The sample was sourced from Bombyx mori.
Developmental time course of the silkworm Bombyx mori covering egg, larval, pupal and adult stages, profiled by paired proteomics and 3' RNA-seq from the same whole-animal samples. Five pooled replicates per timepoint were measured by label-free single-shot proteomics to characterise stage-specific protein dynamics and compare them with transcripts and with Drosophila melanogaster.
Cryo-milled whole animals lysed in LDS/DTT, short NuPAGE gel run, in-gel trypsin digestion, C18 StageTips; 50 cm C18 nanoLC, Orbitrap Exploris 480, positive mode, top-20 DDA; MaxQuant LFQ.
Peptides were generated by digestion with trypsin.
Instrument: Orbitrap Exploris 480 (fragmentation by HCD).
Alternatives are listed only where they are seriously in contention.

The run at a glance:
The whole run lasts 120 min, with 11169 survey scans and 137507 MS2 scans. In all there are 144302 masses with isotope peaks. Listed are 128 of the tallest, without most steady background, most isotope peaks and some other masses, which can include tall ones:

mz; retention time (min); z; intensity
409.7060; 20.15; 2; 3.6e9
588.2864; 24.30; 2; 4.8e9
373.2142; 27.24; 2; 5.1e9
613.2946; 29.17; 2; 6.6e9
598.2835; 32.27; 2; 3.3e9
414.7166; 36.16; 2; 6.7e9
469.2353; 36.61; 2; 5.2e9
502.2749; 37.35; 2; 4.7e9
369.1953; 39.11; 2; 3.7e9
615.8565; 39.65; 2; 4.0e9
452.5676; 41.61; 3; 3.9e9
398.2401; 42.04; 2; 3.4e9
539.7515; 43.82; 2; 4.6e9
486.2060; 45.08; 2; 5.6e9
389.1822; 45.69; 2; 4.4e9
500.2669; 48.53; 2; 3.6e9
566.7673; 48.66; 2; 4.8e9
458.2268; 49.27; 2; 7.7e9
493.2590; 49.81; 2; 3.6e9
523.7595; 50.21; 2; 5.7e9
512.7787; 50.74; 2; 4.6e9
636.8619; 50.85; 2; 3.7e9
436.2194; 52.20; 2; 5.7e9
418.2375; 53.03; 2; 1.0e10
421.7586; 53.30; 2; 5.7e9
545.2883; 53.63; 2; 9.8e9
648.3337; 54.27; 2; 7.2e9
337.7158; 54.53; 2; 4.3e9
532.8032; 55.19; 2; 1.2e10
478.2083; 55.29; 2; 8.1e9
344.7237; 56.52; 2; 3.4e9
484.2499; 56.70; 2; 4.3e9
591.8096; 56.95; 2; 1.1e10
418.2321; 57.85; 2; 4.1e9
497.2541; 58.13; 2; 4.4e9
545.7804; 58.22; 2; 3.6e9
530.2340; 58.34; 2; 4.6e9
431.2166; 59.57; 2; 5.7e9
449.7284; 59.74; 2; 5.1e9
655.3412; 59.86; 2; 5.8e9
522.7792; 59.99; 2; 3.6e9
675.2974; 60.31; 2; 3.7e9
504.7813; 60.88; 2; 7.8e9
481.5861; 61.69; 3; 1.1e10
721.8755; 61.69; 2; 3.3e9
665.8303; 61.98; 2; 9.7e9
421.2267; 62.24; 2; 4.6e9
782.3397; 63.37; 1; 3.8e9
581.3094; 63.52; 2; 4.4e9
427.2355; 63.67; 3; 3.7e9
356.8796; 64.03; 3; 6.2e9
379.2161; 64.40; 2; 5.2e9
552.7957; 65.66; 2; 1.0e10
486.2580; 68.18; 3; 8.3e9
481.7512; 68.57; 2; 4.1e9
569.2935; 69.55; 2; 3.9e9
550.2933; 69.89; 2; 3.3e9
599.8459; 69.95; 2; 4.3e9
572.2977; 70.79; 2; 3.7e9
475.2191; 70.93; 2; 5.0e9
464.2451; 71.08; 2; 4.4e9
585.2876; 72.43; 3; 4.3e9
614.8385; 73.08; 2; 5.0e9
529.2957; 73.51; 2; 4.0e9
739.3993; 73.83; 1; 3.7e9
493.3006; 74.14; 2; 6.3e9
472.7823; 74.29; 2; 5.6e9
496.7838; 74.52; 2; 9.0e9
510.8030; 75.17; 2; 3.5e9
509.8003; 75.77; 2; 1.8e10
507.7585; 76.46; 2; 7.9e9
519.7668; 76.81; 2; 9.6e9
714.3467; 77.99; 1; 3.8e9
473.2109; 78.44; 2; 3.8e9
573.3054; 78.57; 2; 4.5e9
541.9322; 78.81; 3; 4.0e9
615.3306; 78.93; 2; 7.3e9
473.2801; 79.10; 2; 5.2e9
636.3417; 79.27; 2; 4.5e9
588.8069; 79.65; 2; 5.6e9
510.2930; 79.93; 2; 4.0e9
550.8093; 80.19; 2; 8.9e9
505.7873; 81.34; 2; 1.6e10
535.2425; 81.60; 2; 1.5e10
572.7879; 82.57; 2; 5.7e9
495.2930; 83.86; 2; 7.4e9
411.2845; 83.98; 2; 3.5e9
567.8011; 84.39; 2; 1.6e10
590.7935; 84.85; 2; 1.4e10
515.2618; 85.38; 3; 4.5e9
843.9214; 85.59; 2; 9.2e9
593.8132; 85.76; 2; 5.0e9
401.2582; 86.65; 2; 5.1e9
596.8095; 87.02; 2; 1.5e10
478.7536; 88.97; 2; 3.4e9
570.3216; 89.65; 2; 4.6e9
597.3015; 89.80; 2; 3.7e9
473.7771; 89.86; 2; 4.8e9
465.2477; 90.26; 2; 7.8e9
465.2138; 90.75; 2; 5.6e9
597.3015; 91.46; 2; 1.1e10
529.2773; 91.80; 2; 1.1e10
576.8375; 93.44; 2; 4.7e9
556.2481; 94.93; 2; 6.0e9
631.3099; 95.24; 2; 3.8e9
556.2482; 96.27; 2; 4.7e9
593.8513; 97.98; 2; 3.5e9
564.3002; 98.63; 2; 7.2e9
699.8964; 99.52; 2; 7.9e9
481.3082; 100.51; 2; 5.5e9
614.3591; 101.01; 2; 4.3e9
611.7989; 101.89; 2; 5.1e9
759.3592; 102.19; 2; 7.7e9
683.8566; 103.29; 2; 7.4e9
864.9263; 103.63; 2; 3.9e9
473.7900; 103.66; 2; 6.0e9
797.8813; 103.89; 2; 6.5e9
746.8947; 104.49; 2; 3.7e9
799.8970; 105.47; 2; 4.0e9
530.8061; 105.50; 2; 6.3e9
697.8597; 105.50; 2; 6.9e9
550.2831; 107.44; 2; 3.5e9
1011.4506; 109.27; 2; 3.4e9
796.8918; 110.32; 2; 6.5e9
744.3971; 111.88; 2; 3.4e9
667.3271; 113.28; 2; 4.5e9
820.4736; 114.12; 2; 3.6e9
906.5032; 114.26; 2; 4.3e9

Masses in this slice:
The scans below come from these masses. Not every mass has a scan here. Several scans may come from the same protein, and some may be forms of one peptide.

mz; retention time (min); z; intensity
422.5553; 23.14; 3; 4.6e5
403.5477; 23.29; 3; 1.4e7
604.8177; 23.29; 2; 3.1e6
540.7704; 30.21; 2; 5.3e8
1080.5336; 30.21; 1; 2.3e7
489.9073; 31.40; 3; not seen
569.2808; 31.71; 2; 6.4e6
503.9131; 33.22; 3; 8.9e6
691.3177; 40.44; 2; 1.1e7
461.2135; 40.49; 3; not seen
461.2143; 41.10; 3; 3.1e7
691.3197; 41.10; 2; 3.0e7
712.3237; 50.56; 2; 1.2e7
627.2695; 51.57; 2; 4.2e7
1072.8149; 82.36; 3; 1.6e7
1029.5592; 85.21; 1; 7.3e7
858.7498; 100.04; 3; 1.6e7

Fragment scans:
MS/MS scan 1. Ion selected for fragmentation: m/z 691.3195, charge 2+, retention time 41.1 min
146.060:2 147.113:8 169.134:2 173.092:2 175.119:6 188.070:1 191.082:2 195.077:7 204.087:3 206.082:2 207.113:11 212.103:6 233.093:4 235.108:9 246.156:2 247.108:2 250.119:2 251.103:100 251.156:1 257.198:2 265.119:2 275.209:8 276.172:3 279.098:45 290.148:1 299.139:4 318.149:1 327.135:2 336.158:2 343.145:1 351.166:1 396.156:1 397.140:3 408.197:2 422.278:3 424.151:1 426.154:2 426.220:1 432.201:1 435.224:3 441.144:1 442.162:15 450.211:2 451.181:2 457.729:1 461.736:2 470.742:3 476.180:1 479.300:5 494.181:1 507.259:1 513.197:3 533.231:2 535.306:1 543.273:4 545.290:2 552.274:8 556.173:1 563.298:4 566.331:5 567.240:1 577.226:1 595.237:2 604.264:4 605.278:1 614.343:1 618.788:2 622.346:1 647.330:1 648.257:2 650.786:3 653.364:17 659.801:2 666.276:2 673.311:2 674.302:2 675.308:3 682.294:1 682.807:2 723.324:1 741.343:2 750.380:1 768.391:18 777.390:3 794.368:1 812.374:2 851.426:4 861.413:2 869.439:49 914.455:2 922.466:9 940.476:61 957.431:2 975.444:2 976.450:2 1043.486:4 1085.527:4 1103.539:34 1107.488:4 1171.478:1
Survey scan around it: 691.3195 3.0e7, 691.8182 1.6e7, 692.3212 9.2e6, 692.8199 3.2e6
Suggested sequence: DYYATDSSGFKK
Assignment confidence: 99%
Not ruled out: none in contention
Peak assignments: y1 +K = 147.113; y2 +K = 275.209; y3 +F = 422.278; y4 +G = 479.300; y5 +S = 566.331; y6 +S = 653.364; y7 +D = 768.391; y8 +T = 869.439; y8^2+ = 435.224; y9 +A = 940.476; y9^2+ = 470.742; y10 +Y = 1103.539; y10^2+ = 552.274; b2 +DY = 279.098; b3 +Y = 442.162; b4 +A = 513.197; y2-H2O = 257.198; y7-H2O = 750.380; y8-H2O = 851.426; y8-H2O^2+ = 426.220; y9-H2O = 922.466; y9-H2O^2+ = 461.736; y10-H2O = 1085.527; y10-H2O^2+ = 543.273; b3-H2O = 424.151; a2 = 251.103; prec-NH3^2+ = 682.807; internal AT = 173.092; internal YA-CO = 207.113; internal YA = 235.108; internal FK = 276.172; internal YY-CO = 299.139; internal YAT-H2O = 318.149; internal YY = 327.135; internal YAT = 336.158; internal YATD = 451.181

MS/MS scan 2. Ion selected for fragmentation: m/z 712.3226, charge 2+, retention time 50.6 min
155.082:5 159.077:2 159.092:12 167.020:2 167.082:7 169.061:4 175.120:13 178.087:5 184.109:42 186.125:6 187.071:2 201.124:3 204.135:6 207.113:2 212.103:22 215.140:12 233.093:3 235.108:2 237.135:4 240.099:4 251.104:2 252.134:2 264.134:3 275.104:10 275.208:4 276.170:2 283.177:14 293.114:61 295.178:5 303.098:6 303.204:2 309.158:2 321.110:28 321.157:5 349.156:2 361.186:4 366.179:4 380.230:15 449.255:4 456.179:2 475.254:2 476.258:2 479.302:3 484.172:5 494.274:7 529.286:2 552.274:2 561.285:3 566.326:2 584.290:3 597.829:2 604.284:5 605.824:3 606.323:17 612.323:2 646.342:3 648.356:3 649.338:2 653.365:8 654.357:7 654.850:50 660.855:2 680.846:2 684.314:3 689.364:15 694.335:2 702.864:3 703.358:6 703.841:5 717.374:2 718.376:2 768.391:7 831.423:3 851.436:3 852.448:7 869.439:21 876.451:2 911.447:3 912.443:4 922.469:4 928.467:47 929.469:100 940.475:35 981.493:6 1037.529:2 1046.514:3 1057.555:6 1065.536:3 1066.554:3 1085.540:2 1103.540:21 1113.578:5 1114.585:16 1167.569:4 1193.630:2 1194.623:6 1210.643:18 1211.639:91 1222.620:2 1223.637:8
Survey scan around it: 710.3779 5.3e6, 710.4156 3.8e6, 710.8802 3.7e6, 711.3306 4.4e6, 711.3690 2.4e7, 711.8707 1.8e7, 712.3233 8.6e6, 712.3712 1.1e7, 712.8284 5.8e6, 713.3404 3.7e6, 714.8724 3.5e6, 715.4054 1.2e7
Against scan 1, this peptide measures about 42.01 Da heavier. Recurring here: that scan's y4, y5, y6, y7, y8, y9, y10 and y10^2+. Shifted by that mass: scan 1's b2 to 321.110, b3 to 484.172.
Suggested sequence: [+42.0106]-DYYATDSSGFKK
Assignment confidence: 55%
Not ruled out: none in contention
Peak assignments: y2 +KK = 275.208; y4 +GF = 479.302; y5 +S = 566.326; y6 +S = 653.365; y7 +D = 768.391; y8 +T = 869.439; y9 +A = 940.475; y10 +Y = 1103.540; y10^2+ = 552.274; b2 +[+42.0106]-DY = 321.110; b3 +Y = 484.172; y8-H2O = 851.436; y9-H2O = 922.469; y10-H2O = 1085.540; b2-H2O = 303.098; a2 = 293.114; a3 = 456.179

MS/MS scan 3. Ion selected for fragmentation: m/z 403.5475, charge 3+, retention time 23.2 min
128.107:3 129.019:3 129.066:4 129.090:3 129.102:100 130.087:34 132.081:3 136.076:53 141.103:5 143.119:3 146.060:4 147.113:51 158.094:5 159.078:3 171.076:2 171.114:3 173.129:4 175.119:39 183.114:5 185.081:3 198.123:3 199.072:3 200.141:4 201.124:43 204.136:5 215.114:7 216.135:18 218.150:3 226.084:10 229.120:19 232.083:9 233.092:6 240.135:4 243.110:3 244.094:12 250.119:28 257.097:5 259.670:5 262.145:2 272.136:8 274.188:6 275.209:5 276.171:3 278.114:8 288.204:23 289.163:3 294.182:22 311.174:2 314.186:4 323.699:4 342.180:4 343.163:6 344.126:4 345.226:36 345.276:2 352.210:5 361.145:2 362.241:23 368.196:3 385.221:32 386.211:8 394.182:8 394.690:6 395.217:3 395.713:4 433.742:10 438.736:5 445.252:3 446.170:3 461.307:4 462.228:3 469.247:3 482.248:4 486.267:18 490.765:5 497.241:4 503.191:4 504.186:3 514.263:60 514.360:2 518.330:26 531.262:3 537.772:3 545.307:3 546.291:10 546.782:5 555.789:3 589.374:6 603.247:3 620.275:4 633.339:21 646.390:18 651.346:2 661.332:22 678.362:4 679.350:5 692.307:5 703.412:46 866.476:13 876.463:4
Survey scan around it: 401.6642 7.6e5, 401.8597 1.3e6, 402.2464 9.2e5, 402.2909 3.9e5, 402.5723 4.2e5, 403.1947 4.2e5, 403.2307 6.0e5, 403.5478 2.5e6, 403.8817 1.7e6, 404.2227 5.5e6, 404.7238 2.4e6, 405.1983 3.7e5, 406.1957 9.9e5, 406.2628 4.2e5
Suggested sequence: VENYGGAGVSKK
Assignment confidence: 99%
Not ruled out: none in contention
Peak assignments: y1 +K = 147.113; y2 +K = 275.209; y3 +S = 362.241; y4 +V = 461.307; y5 +G = 518.330; y5^2+ = 259.670; y6 +A = 589.374; y7 +G = 646.390; y7^2+ = 323.699; y8 +G = 703.412; y8^2+ = 352.210; y9 +Y = 866.476; y9^2+ = 433.742; y10^2+ +N = 490.765; b2 +VE = 229.120; b3 +N = 343.163; b6 +YGG = 620.275; y1-H2O = 129.102; y1-NH3 = 130.087; y10-NH3^2+ = 482.248; b6-NH3 = 603.247; a2 = 201.124; internal GGAG = 243.110; internal YGG = 278.114; immonium Y = 136.076

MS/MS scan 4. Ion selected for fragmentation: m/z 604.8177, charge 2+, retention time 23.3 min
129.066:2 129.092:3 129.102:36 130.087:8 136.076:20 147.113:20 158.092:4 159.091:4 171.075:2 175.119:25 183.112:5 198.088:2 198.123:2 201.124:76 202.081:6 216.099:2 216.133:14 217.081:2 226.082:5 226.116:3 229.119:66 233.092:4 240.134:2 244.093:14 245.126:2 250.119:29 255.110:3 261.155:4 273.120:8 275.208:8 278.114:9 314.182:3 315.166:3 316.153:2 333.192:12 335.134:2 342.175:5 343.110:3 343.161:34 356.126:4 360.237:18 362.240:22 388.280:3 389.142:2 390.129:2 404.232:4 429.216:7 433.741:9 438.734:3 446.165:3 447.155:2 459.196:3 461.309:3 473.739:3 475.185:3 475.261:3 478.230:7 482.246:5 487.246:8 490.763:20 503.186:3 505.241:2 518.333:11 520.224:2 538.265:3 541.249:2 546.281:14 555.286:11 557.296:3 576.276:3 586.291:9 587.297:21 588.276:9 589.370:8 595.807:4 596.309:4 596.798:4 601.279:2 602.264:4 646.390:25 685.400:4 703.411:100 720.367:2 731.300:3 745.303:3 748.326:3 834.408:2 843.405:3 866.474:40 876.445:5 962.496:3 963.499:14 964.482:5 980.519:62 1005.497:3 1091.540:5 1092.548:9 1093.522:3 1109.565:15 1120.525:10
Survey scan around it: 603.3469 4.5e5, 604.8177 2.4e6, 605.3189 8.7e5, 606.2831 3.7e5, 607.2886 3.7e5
The same neutral mass as scan 3, at another charge and at about the same time. Recurring here: scan 3's y4, y5, y6, y7, y8, y9, y9^2+ and y10^2+.
Suggested sequence: VENYGGAGVSKK
Assignment confidence: 99%
Not ruled out: none in contention
Peak assignments: y1 +K = 147.113; y2 +K = 275.208; y3 +S = 362.240; y4 +V = 461.309; y5 +G = 518.333; y6 +A = 589.370; y7 +G = 646.390; y8 +G = 703.411; y9 +Y = 866.474; y9^2+ = 433.741; y10 +N = 980.519; y10^2+ = 490.763; y11 +E = 1109.565; y11^2+ = 555.286; b2 +VE = 229.119; b3 +N = 343.161; b8 = 748.326; y1-H2O = 129.102; y1-NH3 = 130.087; y8-H2O = 685.400; y10-NH3 = 963.499; y10-NH3^2+ = 482.246; y11-H2O^2+ = 546.281; b6-H2O = 602.264; b8-NH3 = 731.300; a2 = 201.124; a3 = 315.166; prec-H2O^2+ = 595.807; prec-NH3^2+ = 596.309; internal GA = 129.066; internal SK-H2O = 198.123; internal EN-CO = 216.099; internal SK = 216.133; internal EN-H2O = 226.082; internal EN = 244.093; internal NY-CO = 250.119; internal NY = 278.114; internal NYG = 335.134; immonium Y = 136.076

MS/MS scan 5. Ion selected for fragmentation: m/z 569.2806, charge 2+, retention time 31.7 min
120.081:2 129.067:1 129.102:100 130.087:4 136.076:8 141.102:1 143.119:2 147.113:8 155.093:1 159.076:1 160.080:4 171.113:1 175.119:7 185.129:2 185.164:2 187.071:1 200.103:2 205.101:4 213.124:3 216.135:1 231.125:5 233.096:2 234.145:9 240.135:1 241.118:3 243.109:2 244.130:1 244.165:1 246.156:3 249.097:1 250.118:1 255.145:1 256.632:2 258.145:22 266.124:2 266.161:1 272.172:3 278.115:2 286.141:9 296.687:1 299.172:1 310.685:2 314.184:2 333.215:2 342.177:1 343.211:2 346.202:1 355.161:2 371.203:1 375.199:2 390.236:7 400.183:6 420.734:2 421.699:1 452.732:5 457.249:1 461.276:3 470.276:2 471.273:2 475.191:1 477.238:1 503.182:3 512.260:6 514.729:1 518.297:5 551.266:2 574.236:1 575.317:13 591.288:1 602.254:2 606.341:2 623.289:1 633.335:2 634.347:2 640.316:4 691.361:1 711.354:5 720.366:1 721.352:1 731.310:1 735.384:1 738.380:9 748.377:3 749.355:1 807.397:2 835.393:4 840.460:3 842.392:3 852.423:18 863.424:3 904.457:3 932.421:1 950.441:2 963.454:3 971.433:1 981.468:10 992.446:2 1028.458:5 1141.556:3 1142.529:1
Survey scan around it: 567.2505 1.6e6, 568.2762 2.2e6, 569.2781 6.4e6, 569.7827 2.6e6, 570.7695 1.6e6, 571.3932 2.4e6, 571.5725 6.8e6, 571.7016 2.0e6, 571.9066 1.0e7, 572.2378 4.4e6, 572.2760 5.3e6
Relative to scan 3, this peptide measures about 71.07 Da lighter. Shared peaks include scan 3's y1. Shifted by that mass: scan 3's y4 to 390.236, y6 to 518.297, y7 to 575.317.
Suggested sequence: [+57.0215]-VENYGGAGVSK
Assignment confidence: 85%
Not ruled out: none in contention
Peak assignments: y1 +K = 147.113; y2 +S = 234.145; y3 +V = 333.215; y4 +G = 390.236; y5 +A = 461.276; y6 +G = 518.297; y7 +G = 575.317; y8 +Y = 738.380; y9 +N = 852.423; y10 +E = 981.468; b2 +[+57.0215]-VE = 286.141; b3 +N = 400.183; y1-NH3 = 130.087; y2-H2O = 216.135; y8-H2O = 720.366; y8-NH3 = 721.352; y9-NH3 = 835.393; y10-H2O = 963.454; b5-H2O = 602.254; a1 = 129.102; a2 = 258.145; internal GA = 129.067; internal GGAG = 243.109; internal GVS = 244.130; internal NY-CO = 250.118; internal NY = 278.115; immonium Y = 136.076

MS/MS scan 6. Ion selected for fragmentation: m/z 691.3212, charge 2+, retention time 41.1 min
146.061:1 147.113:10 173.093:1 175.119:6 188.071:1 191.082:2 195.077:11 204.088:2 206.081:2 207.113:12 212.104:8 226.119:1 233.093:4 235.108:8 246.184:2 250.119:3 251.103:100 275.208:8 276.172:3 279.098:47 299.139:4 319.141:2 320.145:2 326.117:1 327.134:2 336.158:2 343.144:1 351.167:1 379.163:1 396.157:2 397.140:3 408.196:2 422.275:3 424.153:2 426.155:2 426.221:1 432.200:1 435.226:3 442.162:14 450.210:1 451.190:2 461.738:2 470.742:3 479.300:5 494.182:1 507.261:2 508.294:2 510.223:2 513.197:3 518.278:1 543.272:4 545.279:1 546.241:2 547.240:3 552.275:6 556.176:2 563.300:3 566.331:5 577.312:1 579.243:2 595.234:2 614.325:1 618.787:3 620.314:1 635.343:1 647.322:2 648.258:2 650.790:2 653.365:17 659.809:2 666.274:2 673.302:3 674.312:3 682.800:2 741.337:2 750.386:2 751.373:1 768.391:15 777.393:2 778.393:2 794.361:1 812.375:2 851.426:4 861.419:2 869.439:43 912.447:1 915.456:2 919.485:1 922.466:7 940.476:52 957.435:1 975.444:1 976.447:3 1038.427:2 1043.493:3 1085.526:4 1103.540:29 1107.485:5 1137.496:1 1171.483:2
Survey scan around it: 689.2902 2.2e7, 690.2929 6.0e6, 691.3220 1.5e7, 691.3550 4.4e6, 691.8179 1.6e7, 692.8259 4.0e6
The same precursor as scan 1 and at about the same time. The peaks in common include scan 1's y6, y7, y8, y8^2+, y9, y9^2+, y10 and y10^2+.
Suggested sequence: DYYATDSSGFKK
Assignment confidence: 99%
Not ruled out: none in contention
Peak assignments: y1 +K = 147.113; y2 +K = 275.208; y3 +F = 422.275; y4 +G = 479.300; y5 +S = 566.331; y6 +S = 653.365; y7 +D = 768.391; y8 +T = 869.439; y8^2+ = 435.226; y9 +A = 940.476; y9^2+ = 470.742; y10 +Y = 1103.540; y10^2+ = 552.275; b2 +DY = 279.098; b3 +Y = 442.162; b4 +A = 513.197; y7-H2O = 750.386; y8-H2O = 851.426; y8-H2O^2+ = 426.221; y9-H2O = 922.466; y9-H2O^2+ = 461.738; y10-H2O = 1085.526; y10-H2O^2+ = 543.272; b3-H2O = 424.153; a2 = 251.103; prec-NH3^2+ = 682.800; internal AT = 173.093; internal YA-CO = 207.113; internal YA = 235.108; internal FK = 276.172; internal YY-CO = 299.139; internal YY = 327.134; internal YAT = 336.158; internal SSGF = 379.163

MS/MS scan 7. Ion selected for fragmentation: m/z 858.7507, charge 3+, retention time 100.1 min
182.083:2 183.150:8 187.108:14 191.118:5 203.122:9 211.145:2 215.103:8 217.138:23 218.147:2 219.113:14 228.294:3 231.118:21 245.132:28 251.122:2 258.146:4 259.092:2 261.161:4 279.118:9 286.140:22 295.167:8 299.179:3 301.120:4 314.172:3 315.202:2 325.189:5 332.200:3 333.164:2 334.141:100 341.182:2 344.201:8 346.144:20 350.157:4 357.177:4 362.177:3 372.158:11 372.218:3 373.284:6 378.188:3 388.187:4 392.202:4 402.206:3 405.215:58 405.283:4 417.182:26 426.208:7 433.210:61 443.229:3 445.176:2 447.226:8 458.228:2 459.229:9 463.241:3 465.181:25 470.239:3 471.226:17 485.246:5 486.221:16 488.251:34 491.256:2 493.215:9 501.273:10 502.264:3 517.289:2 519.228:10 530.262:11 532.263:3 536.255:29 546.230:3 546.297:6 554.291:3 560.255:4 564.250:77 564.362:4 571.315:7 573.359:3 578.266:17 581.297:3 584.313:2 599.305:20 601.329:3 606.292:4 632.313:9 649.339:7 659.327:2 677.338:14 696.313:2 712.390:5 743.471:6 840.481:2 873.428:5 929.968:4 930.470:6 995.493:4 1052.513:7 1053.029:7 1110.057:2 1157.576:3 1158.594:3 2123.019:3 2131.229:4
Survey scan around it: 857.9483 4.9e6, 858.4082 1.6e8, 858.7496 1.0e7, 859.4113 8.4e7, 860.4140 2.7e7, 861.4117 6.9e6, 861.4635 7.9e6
Suggested sequence: EEPINMILDTEQREELMEGPAK via the M+2 peak
Assignment confidence: 90%
Not ruled out: none in contention
Peak assignments: y2 +AK = 218.147; y3 +P = 315.202; y4 +G = 372.218; y5 +E = 501.273; y6 +M = 632.313; y15^2+ = 873.428; y16^2+ +I = 929.968; y17^2+ +M = 995.493; y18^2+ +N = 1052.513; y20^2+ +PI = 1157.576; b2 +EE = 259.092; b6-H2O = 696.313; y16^2+ M+1 = 930.470

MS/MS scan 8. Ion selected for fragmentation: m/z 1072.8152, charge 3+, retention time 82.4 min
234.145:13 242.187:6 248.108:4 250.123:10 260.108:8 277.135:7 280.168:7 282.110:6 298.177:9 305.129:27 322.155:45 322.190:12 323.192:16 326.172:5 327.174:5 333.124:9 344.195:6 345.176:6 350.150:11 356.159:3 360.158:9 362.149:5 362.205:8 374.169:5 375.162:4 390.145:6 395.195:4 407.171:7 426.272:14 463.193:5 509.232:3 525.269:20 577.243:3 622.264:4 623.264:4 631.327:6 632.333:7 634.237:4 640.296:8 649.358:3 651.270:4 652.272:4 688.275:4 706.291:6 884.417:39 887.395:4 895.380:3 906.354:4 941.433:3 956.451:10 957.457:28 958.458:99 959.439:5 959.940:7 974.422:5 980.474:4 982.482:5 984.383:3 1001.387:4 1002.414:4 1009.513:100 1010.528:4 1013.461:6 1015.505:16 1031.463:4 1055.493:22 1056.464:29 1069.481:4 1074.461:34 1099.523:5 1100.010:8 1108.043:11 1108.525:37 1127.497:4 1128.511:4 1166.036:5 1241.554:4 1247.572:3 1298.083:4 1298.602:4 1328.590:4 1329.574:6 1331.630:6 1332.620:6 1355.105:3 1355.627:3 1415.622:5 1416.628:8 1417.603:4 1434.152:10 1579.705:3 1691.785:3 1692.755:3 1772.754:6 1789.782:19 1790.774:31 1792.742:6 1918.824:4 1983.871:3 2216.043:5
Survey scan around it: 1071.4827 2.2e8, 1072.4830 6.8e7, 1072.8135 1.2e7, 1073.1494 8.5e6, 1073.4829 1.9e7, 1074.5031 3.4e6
Suggested sequence: WYGTNTYDPSLKPN[+0.9840]YSSNNEPFDYQSK
Assignment confidence: 60%
Not ruled out: none in contention
Peak assignments: y2 +SK = 234.145; y3 +Q = 362.205; y4 +Y = 525.269; y5 +D = 640.296; y7 +PF = 884.417; y8 +E = 1013.461; y9 +N = 1127.497; y10 +N = 1241.554; y11 +S = 1328.590; y12 +S = 1415.622; y15 +PN[+0.9840]Y = 1790.774; y16 +K = 1918.824; y16^2+ = 959.940; y19 +PSL = 2216.043; y19^2+ = 1108.525; y20^2+ +D = 1166.036; y21^2+ +Y = 1247.572; y22^2+ +T = 1298.083; y23^2+ +N = 1355.105; y25^2+ +GT = 1434.152; b2 +WY = 350.150; b3 +G = 407.171; b5 +TN = 622.264; b8 +TYD = 1001.387; y3-H2O = 344.195; y3-NH3 = 345.176; y5-NH3 = 623.264; y15-H2O = 1772.754; y19-H2O^2+ = 1099.523; y19-NH3^2+ = 1100.010; b6-NH3 = 706.291; b8-NH3 = 984.383; a2 = 322.155; internal PSL-H2O = 280.168; internal PSL = 298.177; internal EPF-H2O = 356.159; internal PFD = 360.158; internal EPF = 374.169; internal PSLK = 426.272; y12 M+1 = 1416.628

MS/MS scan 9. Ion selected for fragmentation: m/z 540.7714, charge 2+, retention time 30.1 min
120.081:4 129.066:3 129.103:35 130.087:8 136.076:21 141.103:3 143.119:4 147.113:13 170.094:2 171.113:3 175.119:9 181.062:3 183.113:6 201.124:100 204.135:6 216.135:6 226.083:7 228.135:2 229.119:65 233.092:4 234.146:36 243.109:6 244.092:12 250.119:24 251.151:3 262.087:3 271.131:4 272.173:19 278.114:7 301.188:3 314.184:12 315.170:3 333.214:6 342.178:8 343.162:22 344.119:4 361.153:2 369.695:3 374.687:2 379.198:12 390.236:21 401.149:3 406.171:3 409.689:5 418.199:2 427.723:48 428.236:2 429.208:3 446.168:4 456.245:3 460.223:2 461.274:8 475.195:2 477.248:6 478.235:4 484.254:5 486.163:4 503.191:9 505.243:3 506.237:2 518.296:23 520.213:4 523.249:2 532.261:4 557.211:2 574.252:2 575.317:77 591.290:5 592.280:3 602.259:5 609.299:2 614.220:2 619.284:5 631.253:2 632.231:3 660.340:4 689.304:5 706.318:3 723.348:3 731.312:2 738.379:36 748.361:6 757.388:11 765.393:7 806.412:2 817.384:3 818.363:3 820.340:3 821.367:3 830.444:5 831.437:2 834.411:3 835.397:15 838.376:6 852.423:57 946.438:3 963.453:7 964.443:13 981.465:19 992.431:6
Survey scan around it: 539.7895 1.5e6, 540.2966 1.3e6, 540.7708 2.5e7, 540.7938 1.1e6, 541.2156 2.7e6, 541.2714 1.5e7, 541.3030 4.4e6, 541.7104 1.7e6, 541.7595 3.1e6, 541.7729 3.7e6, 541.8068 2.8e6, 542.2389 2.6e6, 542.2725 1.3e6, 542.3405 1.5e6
Compared with scan 5, the neutral mass is about 57.02 Da lighter. The peaks in common include that scan's y3, y4, y5, y6, y7, y8, y9 and y10. Moved by the same mass: that scan's b2 to 229.119, b3 to 343.162.
Suggested sequence: VENYGGAGVSK
Assignment confidence: 99%
Not ruled out: none in contention
Peak assignments: y1 +K = 147.113; y2 +S = 234.146; y3 +V = 333.214; y4 +G = 390.236; y5 +A = 461.274; y6 +G = 518.296; y7 +G = 575.317; y8 +Y = 738.379; y8^2+ = 369.695; y9 +N = 852.423; y10 +E = 981.465; b2 +VE = 229.119; b3 +N = 343.162; y1-H2O = 129.103; y1-NH3 = 130.087; y2-H2O = 216.135; y9-H2O = 834.411; y9-NH3 = 835.397; y9-NH3^2+ = 418.199; y10-H2O = 963.453; y10-NH3 = 964.443; b6-H2O = 602.259; a2 = 201.124; a3 = 315.170; prec-NH3^2+ = 532.261; internal GA = 129.066; internal EN-H2O = 226.083; internal AGV = 228.135; internal GGAG = 243.109; internal EN = 244.092; internal NY-CO = 250.119; internal NY = 278.114; immonium Y = 136.076

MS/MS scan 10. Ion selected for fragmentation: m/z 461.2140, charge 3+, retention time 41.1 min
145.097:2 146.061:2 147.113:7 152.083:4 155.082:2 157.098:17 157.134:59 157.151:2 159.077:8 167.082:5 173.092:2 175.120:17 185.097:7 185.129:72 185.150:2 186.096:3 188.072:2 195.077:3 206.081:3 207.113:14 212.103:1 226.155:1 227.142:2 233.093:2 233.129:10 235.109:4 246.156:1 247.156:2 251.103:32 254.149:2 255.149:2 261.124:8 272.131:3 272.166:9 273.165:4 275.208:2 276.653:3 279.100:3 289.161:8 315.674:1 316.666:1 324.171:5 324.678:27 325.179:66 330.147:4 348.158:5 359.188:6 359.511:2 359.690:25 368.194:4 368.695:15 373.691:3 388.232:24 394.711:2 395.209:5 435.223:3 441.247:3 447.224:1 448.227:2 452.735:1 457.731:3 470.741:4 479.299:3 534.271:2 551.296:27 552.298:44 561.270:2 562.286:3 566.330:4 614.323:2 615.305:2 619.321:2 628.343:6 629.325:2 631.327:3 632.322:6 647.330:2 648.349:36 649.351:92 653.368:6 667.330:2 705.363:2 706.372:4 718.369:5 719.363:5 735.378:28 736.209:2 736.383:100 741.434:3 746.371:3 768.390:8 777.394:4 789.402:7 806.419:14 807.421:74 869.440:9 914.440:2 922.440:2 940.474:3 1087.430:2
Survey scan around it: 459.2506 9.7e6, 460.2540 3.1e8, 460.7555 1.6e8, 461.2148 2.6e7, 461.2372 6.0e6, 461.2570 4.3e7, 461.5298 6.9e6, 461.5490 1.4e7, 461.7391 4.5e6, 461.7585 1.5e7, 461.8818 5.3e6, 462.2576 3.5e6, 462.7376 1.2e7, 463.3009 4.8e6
The same neutral mass as scan 1, at another charge and at about the same time. Recurring here: that scan's y4, y5, y6, y7, y8, y8^2+, y9 and y9^2+.
Suggested sequence: DYYATDSSGFKK
Assignment confidence: 90%
Not ruled out: none in contention
Peak assignments: y1 +K = 147.113; y2 +K = 275.208; y4 +GF = 479.299; y5 +S = 566.330; y6 +S = 653.368; y7 +D = 768.390; y8 +T = 869.440; y8^2+ = 435.223; y9 +A = 940.474; y9^2+ = 470.741; b2 +DY = 279.100; a2 = 251.103

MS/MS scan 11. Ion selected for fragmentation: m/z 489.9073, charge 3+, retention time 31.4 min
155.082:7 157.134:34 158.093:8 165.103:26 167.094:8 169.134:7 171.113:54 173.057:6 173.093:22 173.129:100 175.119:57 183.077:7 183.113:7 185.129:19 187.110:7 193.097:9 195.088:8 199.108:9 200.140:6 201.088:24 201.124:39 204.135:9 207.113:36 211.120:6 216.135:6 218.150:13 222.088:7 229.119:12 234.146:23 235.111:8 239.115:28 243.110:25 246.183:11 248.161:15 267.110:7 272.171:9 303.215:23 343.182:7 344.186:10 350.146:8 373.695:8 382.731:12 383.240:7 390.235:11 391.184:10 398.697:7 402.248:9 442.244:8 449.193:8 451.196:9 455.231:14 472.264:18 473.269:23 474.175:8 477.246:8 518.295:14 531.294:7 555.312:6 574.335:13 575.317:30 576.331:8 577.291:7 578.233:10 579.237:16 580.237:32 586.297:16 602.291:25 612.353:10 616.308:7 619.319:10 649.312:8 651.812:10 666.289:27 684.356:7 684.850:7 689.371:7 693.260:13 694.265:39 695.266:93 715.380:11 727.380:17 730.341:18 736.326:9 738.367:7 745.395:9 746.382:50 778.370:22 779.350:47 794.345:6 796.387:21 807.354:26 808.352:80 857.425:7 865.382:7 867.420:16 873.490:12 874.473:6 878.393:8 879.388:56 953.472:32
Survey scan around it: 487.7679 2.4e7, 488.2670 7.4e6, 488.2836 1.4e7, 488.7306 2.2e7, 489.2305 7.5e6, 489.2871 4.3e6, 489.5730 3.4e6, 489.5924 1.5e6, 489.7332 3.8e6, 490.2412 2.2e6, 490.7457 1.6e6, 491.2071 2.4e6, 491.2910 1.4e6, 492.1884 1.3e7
Relative to scan 5, the neutral mass is about 330.15 Da heavier. The peaks in common include that scan's y2, y4, y6 and y7. Moved by the same mass: that scan's b3 to 730.341 (b7 here).
Suggested sequence: GDSKVENYGGAGVSK
Assignment confidence: 90%
Not ruled out: none in contention
Peak assignments: y2 +SK = 234.146; y4 +GV = 390.235; y6 +GA = 518.295; y7 +G = 575.317; b2 +GD = 173.057; b7 = 730.341; y2-H2O = 216.135; y4-NH3^2+ = 187.110

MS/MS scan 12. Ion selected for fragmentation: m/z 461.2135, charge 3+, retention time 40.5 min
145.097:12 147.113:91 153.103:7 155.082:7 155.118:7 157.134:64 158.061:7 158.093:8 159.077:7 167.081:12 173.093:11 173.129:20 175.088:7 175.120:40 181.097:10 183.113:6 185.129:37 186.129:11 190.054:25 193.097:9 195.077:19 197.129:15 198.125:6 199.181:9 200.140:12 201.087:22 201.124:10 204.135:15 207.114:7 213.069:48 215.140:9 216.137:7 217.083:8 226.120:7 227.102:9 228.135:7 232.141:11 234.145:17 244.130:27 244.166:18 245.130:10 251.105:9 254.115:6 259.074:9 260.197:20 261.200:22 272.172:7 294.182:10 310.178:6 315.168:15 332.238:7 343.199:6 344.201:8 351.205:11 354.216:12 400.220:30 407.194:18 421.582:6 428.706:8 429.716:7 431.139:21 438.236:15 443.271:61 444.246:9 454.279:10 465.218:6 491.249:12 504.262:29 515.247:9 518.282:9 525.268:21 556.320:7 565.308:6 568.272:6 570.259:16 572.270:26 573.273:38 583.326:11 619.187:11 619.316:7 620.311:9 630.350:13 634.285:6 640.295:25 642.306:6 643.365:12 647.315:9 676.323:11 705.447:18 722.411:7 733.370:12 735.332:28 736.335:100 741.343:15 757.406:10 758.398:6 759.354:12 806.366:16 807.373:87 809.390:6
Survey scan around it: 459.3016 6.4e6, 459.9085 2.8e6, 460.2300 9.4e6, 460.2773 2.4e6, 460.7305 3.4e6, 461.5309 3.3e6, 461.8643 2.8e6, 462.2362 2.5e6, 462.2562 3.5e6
Suggested sequence: KDYYATDSSGFK
Assignment confidence: 99%
Not ruled out: none in contention
Peak assignments: y1 +K = 147.113; y2 +F = 294.182; y3 +G = 351.205; y4 +S = 438.236; y5 +S = 525.268; y6 +D = 640.295; y7 +T = 741.343; b2 +KD = 244.130; b3 +Y = 407.194; b4 +Y = 570.259; b2-H2O = 226.120; b2-NH3 = 227.102; a2 = 216.137

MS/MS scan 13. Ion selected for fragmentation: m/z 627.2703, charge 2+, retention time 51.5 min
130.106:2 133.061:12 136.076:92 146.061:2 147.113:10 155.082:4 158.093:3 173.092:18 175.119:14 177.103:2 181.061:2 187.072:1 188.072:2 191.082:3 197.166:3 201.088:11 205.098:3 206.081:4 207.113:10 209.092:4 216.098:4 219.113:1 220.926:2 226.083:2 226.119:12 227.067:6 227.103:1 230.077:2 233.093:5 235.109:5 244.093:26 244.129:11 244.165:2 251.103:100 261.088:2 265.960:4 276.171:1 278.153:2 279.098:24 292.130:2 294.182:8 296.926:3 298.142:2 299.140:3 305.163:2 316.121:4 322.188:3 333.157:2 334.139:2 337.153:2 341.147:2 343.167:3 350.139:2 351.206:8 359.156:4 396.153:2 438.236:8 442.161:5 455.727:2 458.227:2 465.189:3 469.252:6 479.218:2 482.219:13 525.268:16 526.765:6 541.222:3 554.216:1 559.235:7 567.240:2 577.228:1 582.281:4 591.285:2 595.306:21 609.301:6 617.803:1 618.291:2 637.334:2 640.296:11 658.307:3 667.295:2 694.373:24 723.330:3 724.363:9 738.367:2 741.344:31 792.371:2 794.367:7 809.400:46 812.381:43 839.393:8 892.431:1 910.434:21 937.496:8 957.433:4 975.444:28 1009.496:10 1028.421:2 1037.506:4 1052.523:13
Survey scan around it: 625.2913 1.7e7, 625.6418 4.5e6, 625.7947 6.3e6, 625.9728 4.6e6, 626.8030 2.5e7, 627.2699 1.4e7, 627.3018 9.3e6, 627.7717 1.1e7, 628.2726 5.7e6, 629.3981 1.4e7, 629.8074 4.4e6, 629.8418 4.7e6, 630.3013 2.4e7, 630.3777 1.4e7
Against scan 12, this peptide measures about 128.09 Da lighter. Shared peaks include that scan's y1, y2, y3, y4, y5, y6 and y7. Shifted by that mass: scan 12's b3 to 279.098 (b2 here), b4 to 442.161 (b3 here).
Suggested sequence: DYYATDSSGFK
Assignment confidence: 99%
Not ruled out: none in contention
Peak assignments: y1 +K = 147.113; y2 +F = 294.182; y3 +G = 351.206; y4 +S = 438.236; y5 +S = 525.268; y6 +D = 640.296; y7 +T = 741.344; y8 +A = 812.381; y9 +Y = 975.444; b2 +DY = 279.098; b3 +Y = 442.161; y2-H2O = 276.171; y7-H2O = 723.330; y8-H2O = 794.367; y9-H2O = 957.433; y9-H2O^2+ = 479.218; b2-H2O = 261.088; a2 = 251.103; internal AT-H2O = 155.082; internal AT = 173.092; internal GF-CO = 177.103; internal GF = 205.098; internal YA-CO = 207.113; internal YA = 235.109; internal SGF = 292.130; immonium Y = 136.076
Likely interfering peptide: AEDKDVIC[+57.0215]FR (2+), giving y1 = 175.119; b2 = 201.088; y2 = 322.188; y3 = 482.219; b5 = 559.235; y4 = 595.306; b6 = 658.307; y5 = 694.373; y6 = 809.400; y7 = 937.496; y8 = 1052.523

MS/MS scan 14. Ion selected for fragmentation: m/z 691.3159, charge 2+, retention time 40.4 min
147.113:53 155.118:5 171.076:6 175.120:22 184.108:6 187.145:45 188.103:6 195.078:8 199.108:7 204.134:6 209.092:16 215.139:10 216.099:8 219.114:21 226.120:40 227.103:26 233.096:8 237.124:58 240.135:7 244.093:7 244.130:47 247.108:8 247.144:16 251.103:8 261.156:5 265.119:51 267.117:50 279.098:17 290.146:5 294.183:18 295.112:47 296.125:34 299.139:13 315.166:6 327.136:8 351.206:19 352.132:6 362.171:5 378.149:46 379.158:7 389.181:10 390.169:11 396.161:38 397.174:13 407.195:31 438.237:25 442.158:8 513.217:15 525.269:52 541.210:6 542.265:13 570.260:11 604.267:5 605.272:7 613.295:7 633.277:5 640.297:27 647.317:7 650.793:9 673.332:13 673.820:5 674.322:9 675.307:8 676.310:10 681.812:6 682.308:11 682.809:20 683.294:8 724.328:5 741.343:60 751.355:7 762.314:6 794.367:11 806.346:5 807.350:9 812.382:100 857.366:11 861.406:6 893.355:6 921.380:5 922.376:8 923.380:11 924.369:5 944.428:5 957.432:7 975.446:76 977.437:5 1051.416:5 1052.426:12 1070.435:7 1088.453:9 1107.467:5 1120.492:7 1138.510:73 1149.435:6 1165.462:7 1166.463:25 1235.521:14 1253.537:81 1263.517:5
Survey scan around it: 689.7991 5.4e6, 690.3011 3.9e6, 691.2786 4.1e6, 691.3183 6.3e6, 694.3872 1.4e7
The same neutral mass as scan 12, at another charge and at about the same time. The peaks in common include that scan's b4, y1, y2, y3, y4, y5, y6 and y7.
Suggested sequence: KDYYATDSSGFK
Assignment confidence: 99%
Not ruled out: none in contention
Peak assignments: y1 +K = 147.113; y2 +F = 294.183; y3 +G = 351.206; y4 +S = 438.237; y5 +S = 525.269; y6 +D = 640.297; y7 +T = 741.343; y8 +A = 812.382; y9 +Y = 975.446; y10 +Y = 1138.510; y11 +D = 1253.537; b2 +KD = 244.130; b3 +Y = 407.195; b4 +Y = 570.260; b7 +ATD = 857.366; b10 +SSG = 1088.453; b11 +F = 1235.521; y7-H2O^2+ = 362.171; y8-H2O = 794.367; y9-H2O = 957.432; y10-H2O = 1120.492; b2-H2O = 226.120; b2-NH3 = 227.103; b3-H2O = 389.181; b3-NH3 = 390.169; b6-H2O = 724.328; a4 = 542.265; prec-H2O^2+ = 682.308; prec-NH3^2+ = 682.809; internal DY-CO = 251.103; internal DY = 279.098; internal YY-CO = 299.139; internal YY = 327.136

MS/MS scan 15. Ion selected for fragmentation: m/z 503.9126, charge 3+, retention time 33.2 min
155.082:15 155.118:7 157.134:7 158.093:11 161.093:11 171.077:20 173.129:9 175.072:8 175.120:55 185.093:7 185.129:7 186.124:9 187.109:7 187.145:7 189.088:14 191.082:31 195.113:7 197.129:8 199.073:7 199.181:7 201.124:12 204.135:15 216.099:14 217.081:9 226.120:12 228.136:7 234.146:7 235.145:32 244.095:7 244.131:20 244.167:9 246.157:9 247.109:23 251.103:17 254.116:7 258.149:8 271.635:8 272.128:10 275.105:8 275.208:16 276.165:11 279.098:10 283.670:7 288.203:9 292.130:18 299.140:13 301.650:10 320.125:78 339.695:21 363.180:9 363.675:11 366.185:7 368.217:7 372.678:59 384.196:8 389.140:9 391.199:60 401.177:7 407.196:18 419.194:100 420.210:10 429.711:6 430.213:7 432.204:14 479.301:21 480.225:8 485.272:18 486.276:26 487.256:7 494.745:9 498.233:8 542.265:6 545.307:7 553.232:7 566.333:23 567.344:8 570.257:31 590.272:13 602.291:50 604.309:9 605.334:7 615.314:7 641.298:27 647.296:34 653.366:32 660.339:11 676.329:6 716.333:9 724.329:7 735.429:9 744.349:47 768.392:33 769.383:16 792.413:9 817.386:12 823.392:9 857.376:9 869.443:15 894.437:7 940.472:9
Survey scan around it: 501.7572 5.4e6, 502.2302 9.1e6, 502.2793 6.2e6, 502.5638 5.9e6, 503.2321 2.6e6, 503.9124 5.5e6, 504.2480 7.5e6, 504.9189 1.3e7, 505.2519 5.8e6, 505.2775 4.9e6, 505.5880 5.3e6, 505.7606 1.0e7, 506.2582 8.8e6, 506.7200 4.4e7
Against scan 6, the neutral mass is about 128.09 Da heavier. The peaks in common include scan 6's y2, y4, y5, y6, y7, y8 and y9. Shifted by that mass: scan 6's b2 to 407.196 (b3 here), b3 to 570.257 (b4 here), b4 to 641.298 (b5 here).
Suggested sequence: KDYYATDSSGFKK
Assignment confidence: 99%
Not ruled out: none in contention
Peak assignments: y2 +KK = 275.208; y4 +GF = 479.301; y5 +S = 566.333; y5^2+ = 283.670; y6 +S = 653.366; y7 +D = 768.392; y8 +T = 869.443; y9 +A = 940.472; b2 +KD = 244.131; b3 +Y = 407.196; b4 +Y = 570.257; b5 +A = 641.298; b7 +TD = 857.376; b2-H2O = 226.120; b4-NH3 = 553.232; b6-H2O = 724.329; a4 = 542.265

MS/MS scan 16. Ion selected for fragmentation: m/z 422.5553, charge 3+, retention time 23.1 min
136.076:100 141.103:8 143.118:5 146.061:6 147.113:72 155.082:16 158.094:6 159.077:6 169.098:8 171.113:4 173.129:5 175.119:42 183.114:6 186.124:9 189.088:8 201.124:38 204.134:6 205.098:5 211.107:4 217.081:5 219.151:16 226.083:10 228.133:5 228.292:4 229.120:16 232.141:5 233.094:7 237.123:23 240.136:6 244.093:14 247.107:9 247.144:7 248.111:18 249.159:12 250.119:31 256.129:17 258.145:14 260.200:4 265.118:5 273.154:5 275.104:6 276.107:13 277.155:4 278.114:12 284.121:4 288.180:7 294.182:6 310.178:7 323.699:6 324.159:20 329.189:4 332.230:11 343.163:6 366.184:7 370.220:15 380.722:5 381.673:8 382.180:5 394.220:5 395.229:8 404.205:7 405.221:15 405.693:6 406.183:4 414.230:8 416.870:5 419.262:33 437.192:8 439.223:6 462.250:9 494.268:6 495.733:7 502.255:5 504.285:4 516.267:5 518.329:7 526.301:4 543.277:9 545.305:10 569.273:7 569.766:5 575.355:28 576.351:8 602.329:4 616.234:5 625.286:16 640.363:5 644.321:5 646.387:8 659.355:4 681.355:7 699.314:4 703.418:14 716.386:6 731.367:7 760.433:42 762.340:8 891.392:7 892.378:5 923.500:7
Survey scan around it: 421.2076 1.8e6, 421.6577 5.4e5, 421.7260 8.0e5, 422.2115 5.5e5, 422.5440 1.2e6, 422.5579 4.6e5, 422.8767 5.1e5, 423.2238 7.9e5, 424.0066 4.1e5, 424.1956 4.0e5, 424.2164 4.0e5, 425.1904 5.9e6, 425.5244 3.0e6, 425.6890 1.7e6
Against scan 4, this peptide measures about 57.02 Da heavier. Recurring here: that scan's b2, b3 and y1. Shifted by that mass: that scan's y2 to 332.230, y3 to 419.262, y4 to 518.329, y5 to 575.355, y6 to 646.387.
Suggested sequence: VENYGGAGVSK[+57.0215]K
Assignment confidence: 65%
Not ruled out: VENYGGAGVSKK[+57.0215], probability 10%
The doubt is over which residue is modified.
Peak assignments (best match): y1 +K = 147.113; y2 +K[+57.0215] = 332.230; y3 +S = 419.262; y4 +V = 518.329; y5 +G = 575.355; y5^2+ = 288.180; y6 +A = 646.387; y6^2+ = 323.699; y7 +G = 703.418; y8 +G = 760.433; y8^2+ = 380.722; y9 +Y = 923.500; y9^2+ = 462.250; b2 +VE = 229.120; b3 +N = 343.163; b2-H2O = 211.107; a2 = 201.124; prec-NH3^3+ = 416.870; internal AGV = 228.133; internal YGG = 278.114; immonium Y = 136.076

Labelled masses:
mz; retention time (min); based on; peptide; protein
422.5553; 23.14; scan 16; VENYGGAGVSK[+57.0215]K (uncertain); Arylphorin subunit alpha (A0A8R2C8Y4), if the peptide is right
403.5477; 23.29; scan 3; VENYGGAGVSKK; Arylphorin subunit alpha (A0A8R2C8Y4)
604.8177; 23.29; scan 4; VENYGGAGVSKK; Arylphorin subunit alpha (A0A8R2C8Y4)
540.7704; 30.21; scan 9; VENYGGAGVSK; Arylphorin subunit alpha (A0A8R2C8Y4)
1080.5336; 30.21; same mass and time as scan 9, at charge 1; VENYGGAGVSK; Arylphorin subunit alpha (A0A8R2C8Y4)
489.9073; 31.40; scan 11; GDSKVENYGGAGVSK; Arylphorin subunit alpha (A0A8R2C8Y4)
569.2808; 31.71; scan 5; [+57.0215]-VENYGGAGVSK; Arylphorin subunit alpha (A0A8R2C8Y4)
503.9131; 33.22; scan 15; KDYYATDSSGFKK; Arylphorin subunit alpha (A0A8R2C8Y4)
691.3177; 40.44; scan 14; KDYYATDSSGFK; Arylphorin subunit alpha (A0A8R2C8Y4)
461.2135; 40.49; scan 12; KDYYATDSSGFK; Arylphorin subunit alpha (A0A8R2C8Y4)
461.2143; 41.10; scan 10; DYYATDSSGFKK; Arylphorin subunit alpha (A0A8R2C8Y4)
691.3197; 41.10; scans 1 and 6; DYYATDSSGFKK; Arylphorin subunit alpha (A0A8R2C8Y4)
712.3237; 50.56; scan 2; [+42.0106]-DYYATDSSGFKK (uncertain); Arylphorin subunit alpha (A0A8R2C8Y4), if the peptide is right
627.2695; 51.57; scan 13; DYYATDSSGFK; Arylphorin subunit alpha (A0A8R2C8Y4)
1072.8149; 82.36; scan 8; WYGTNTYDPSLKPN[+0.9840]YSSNNEPFDYQSK (uncertain); Arylphorin subunit alpha (A0A8R2C8Y4), if the peptide is right
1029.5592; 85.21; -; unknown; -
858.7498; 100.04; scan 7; EEPINMILDTEQREELMEGPAK via the M+2 peak; Arylphorin subunit alpha (A0A8R2C8Y4)

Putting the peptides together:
- Scans 1, 3, 4, 5, 6, 7, 9, 10, 11, 12, 13, 14 and 15: 8 peptides of Arylphorin subunit alpha (A0A8R2C8Y4). These scans cover residues 663-678 and 712-746 of its 907 residues. Scans 2, 8 and 16 may belong here too.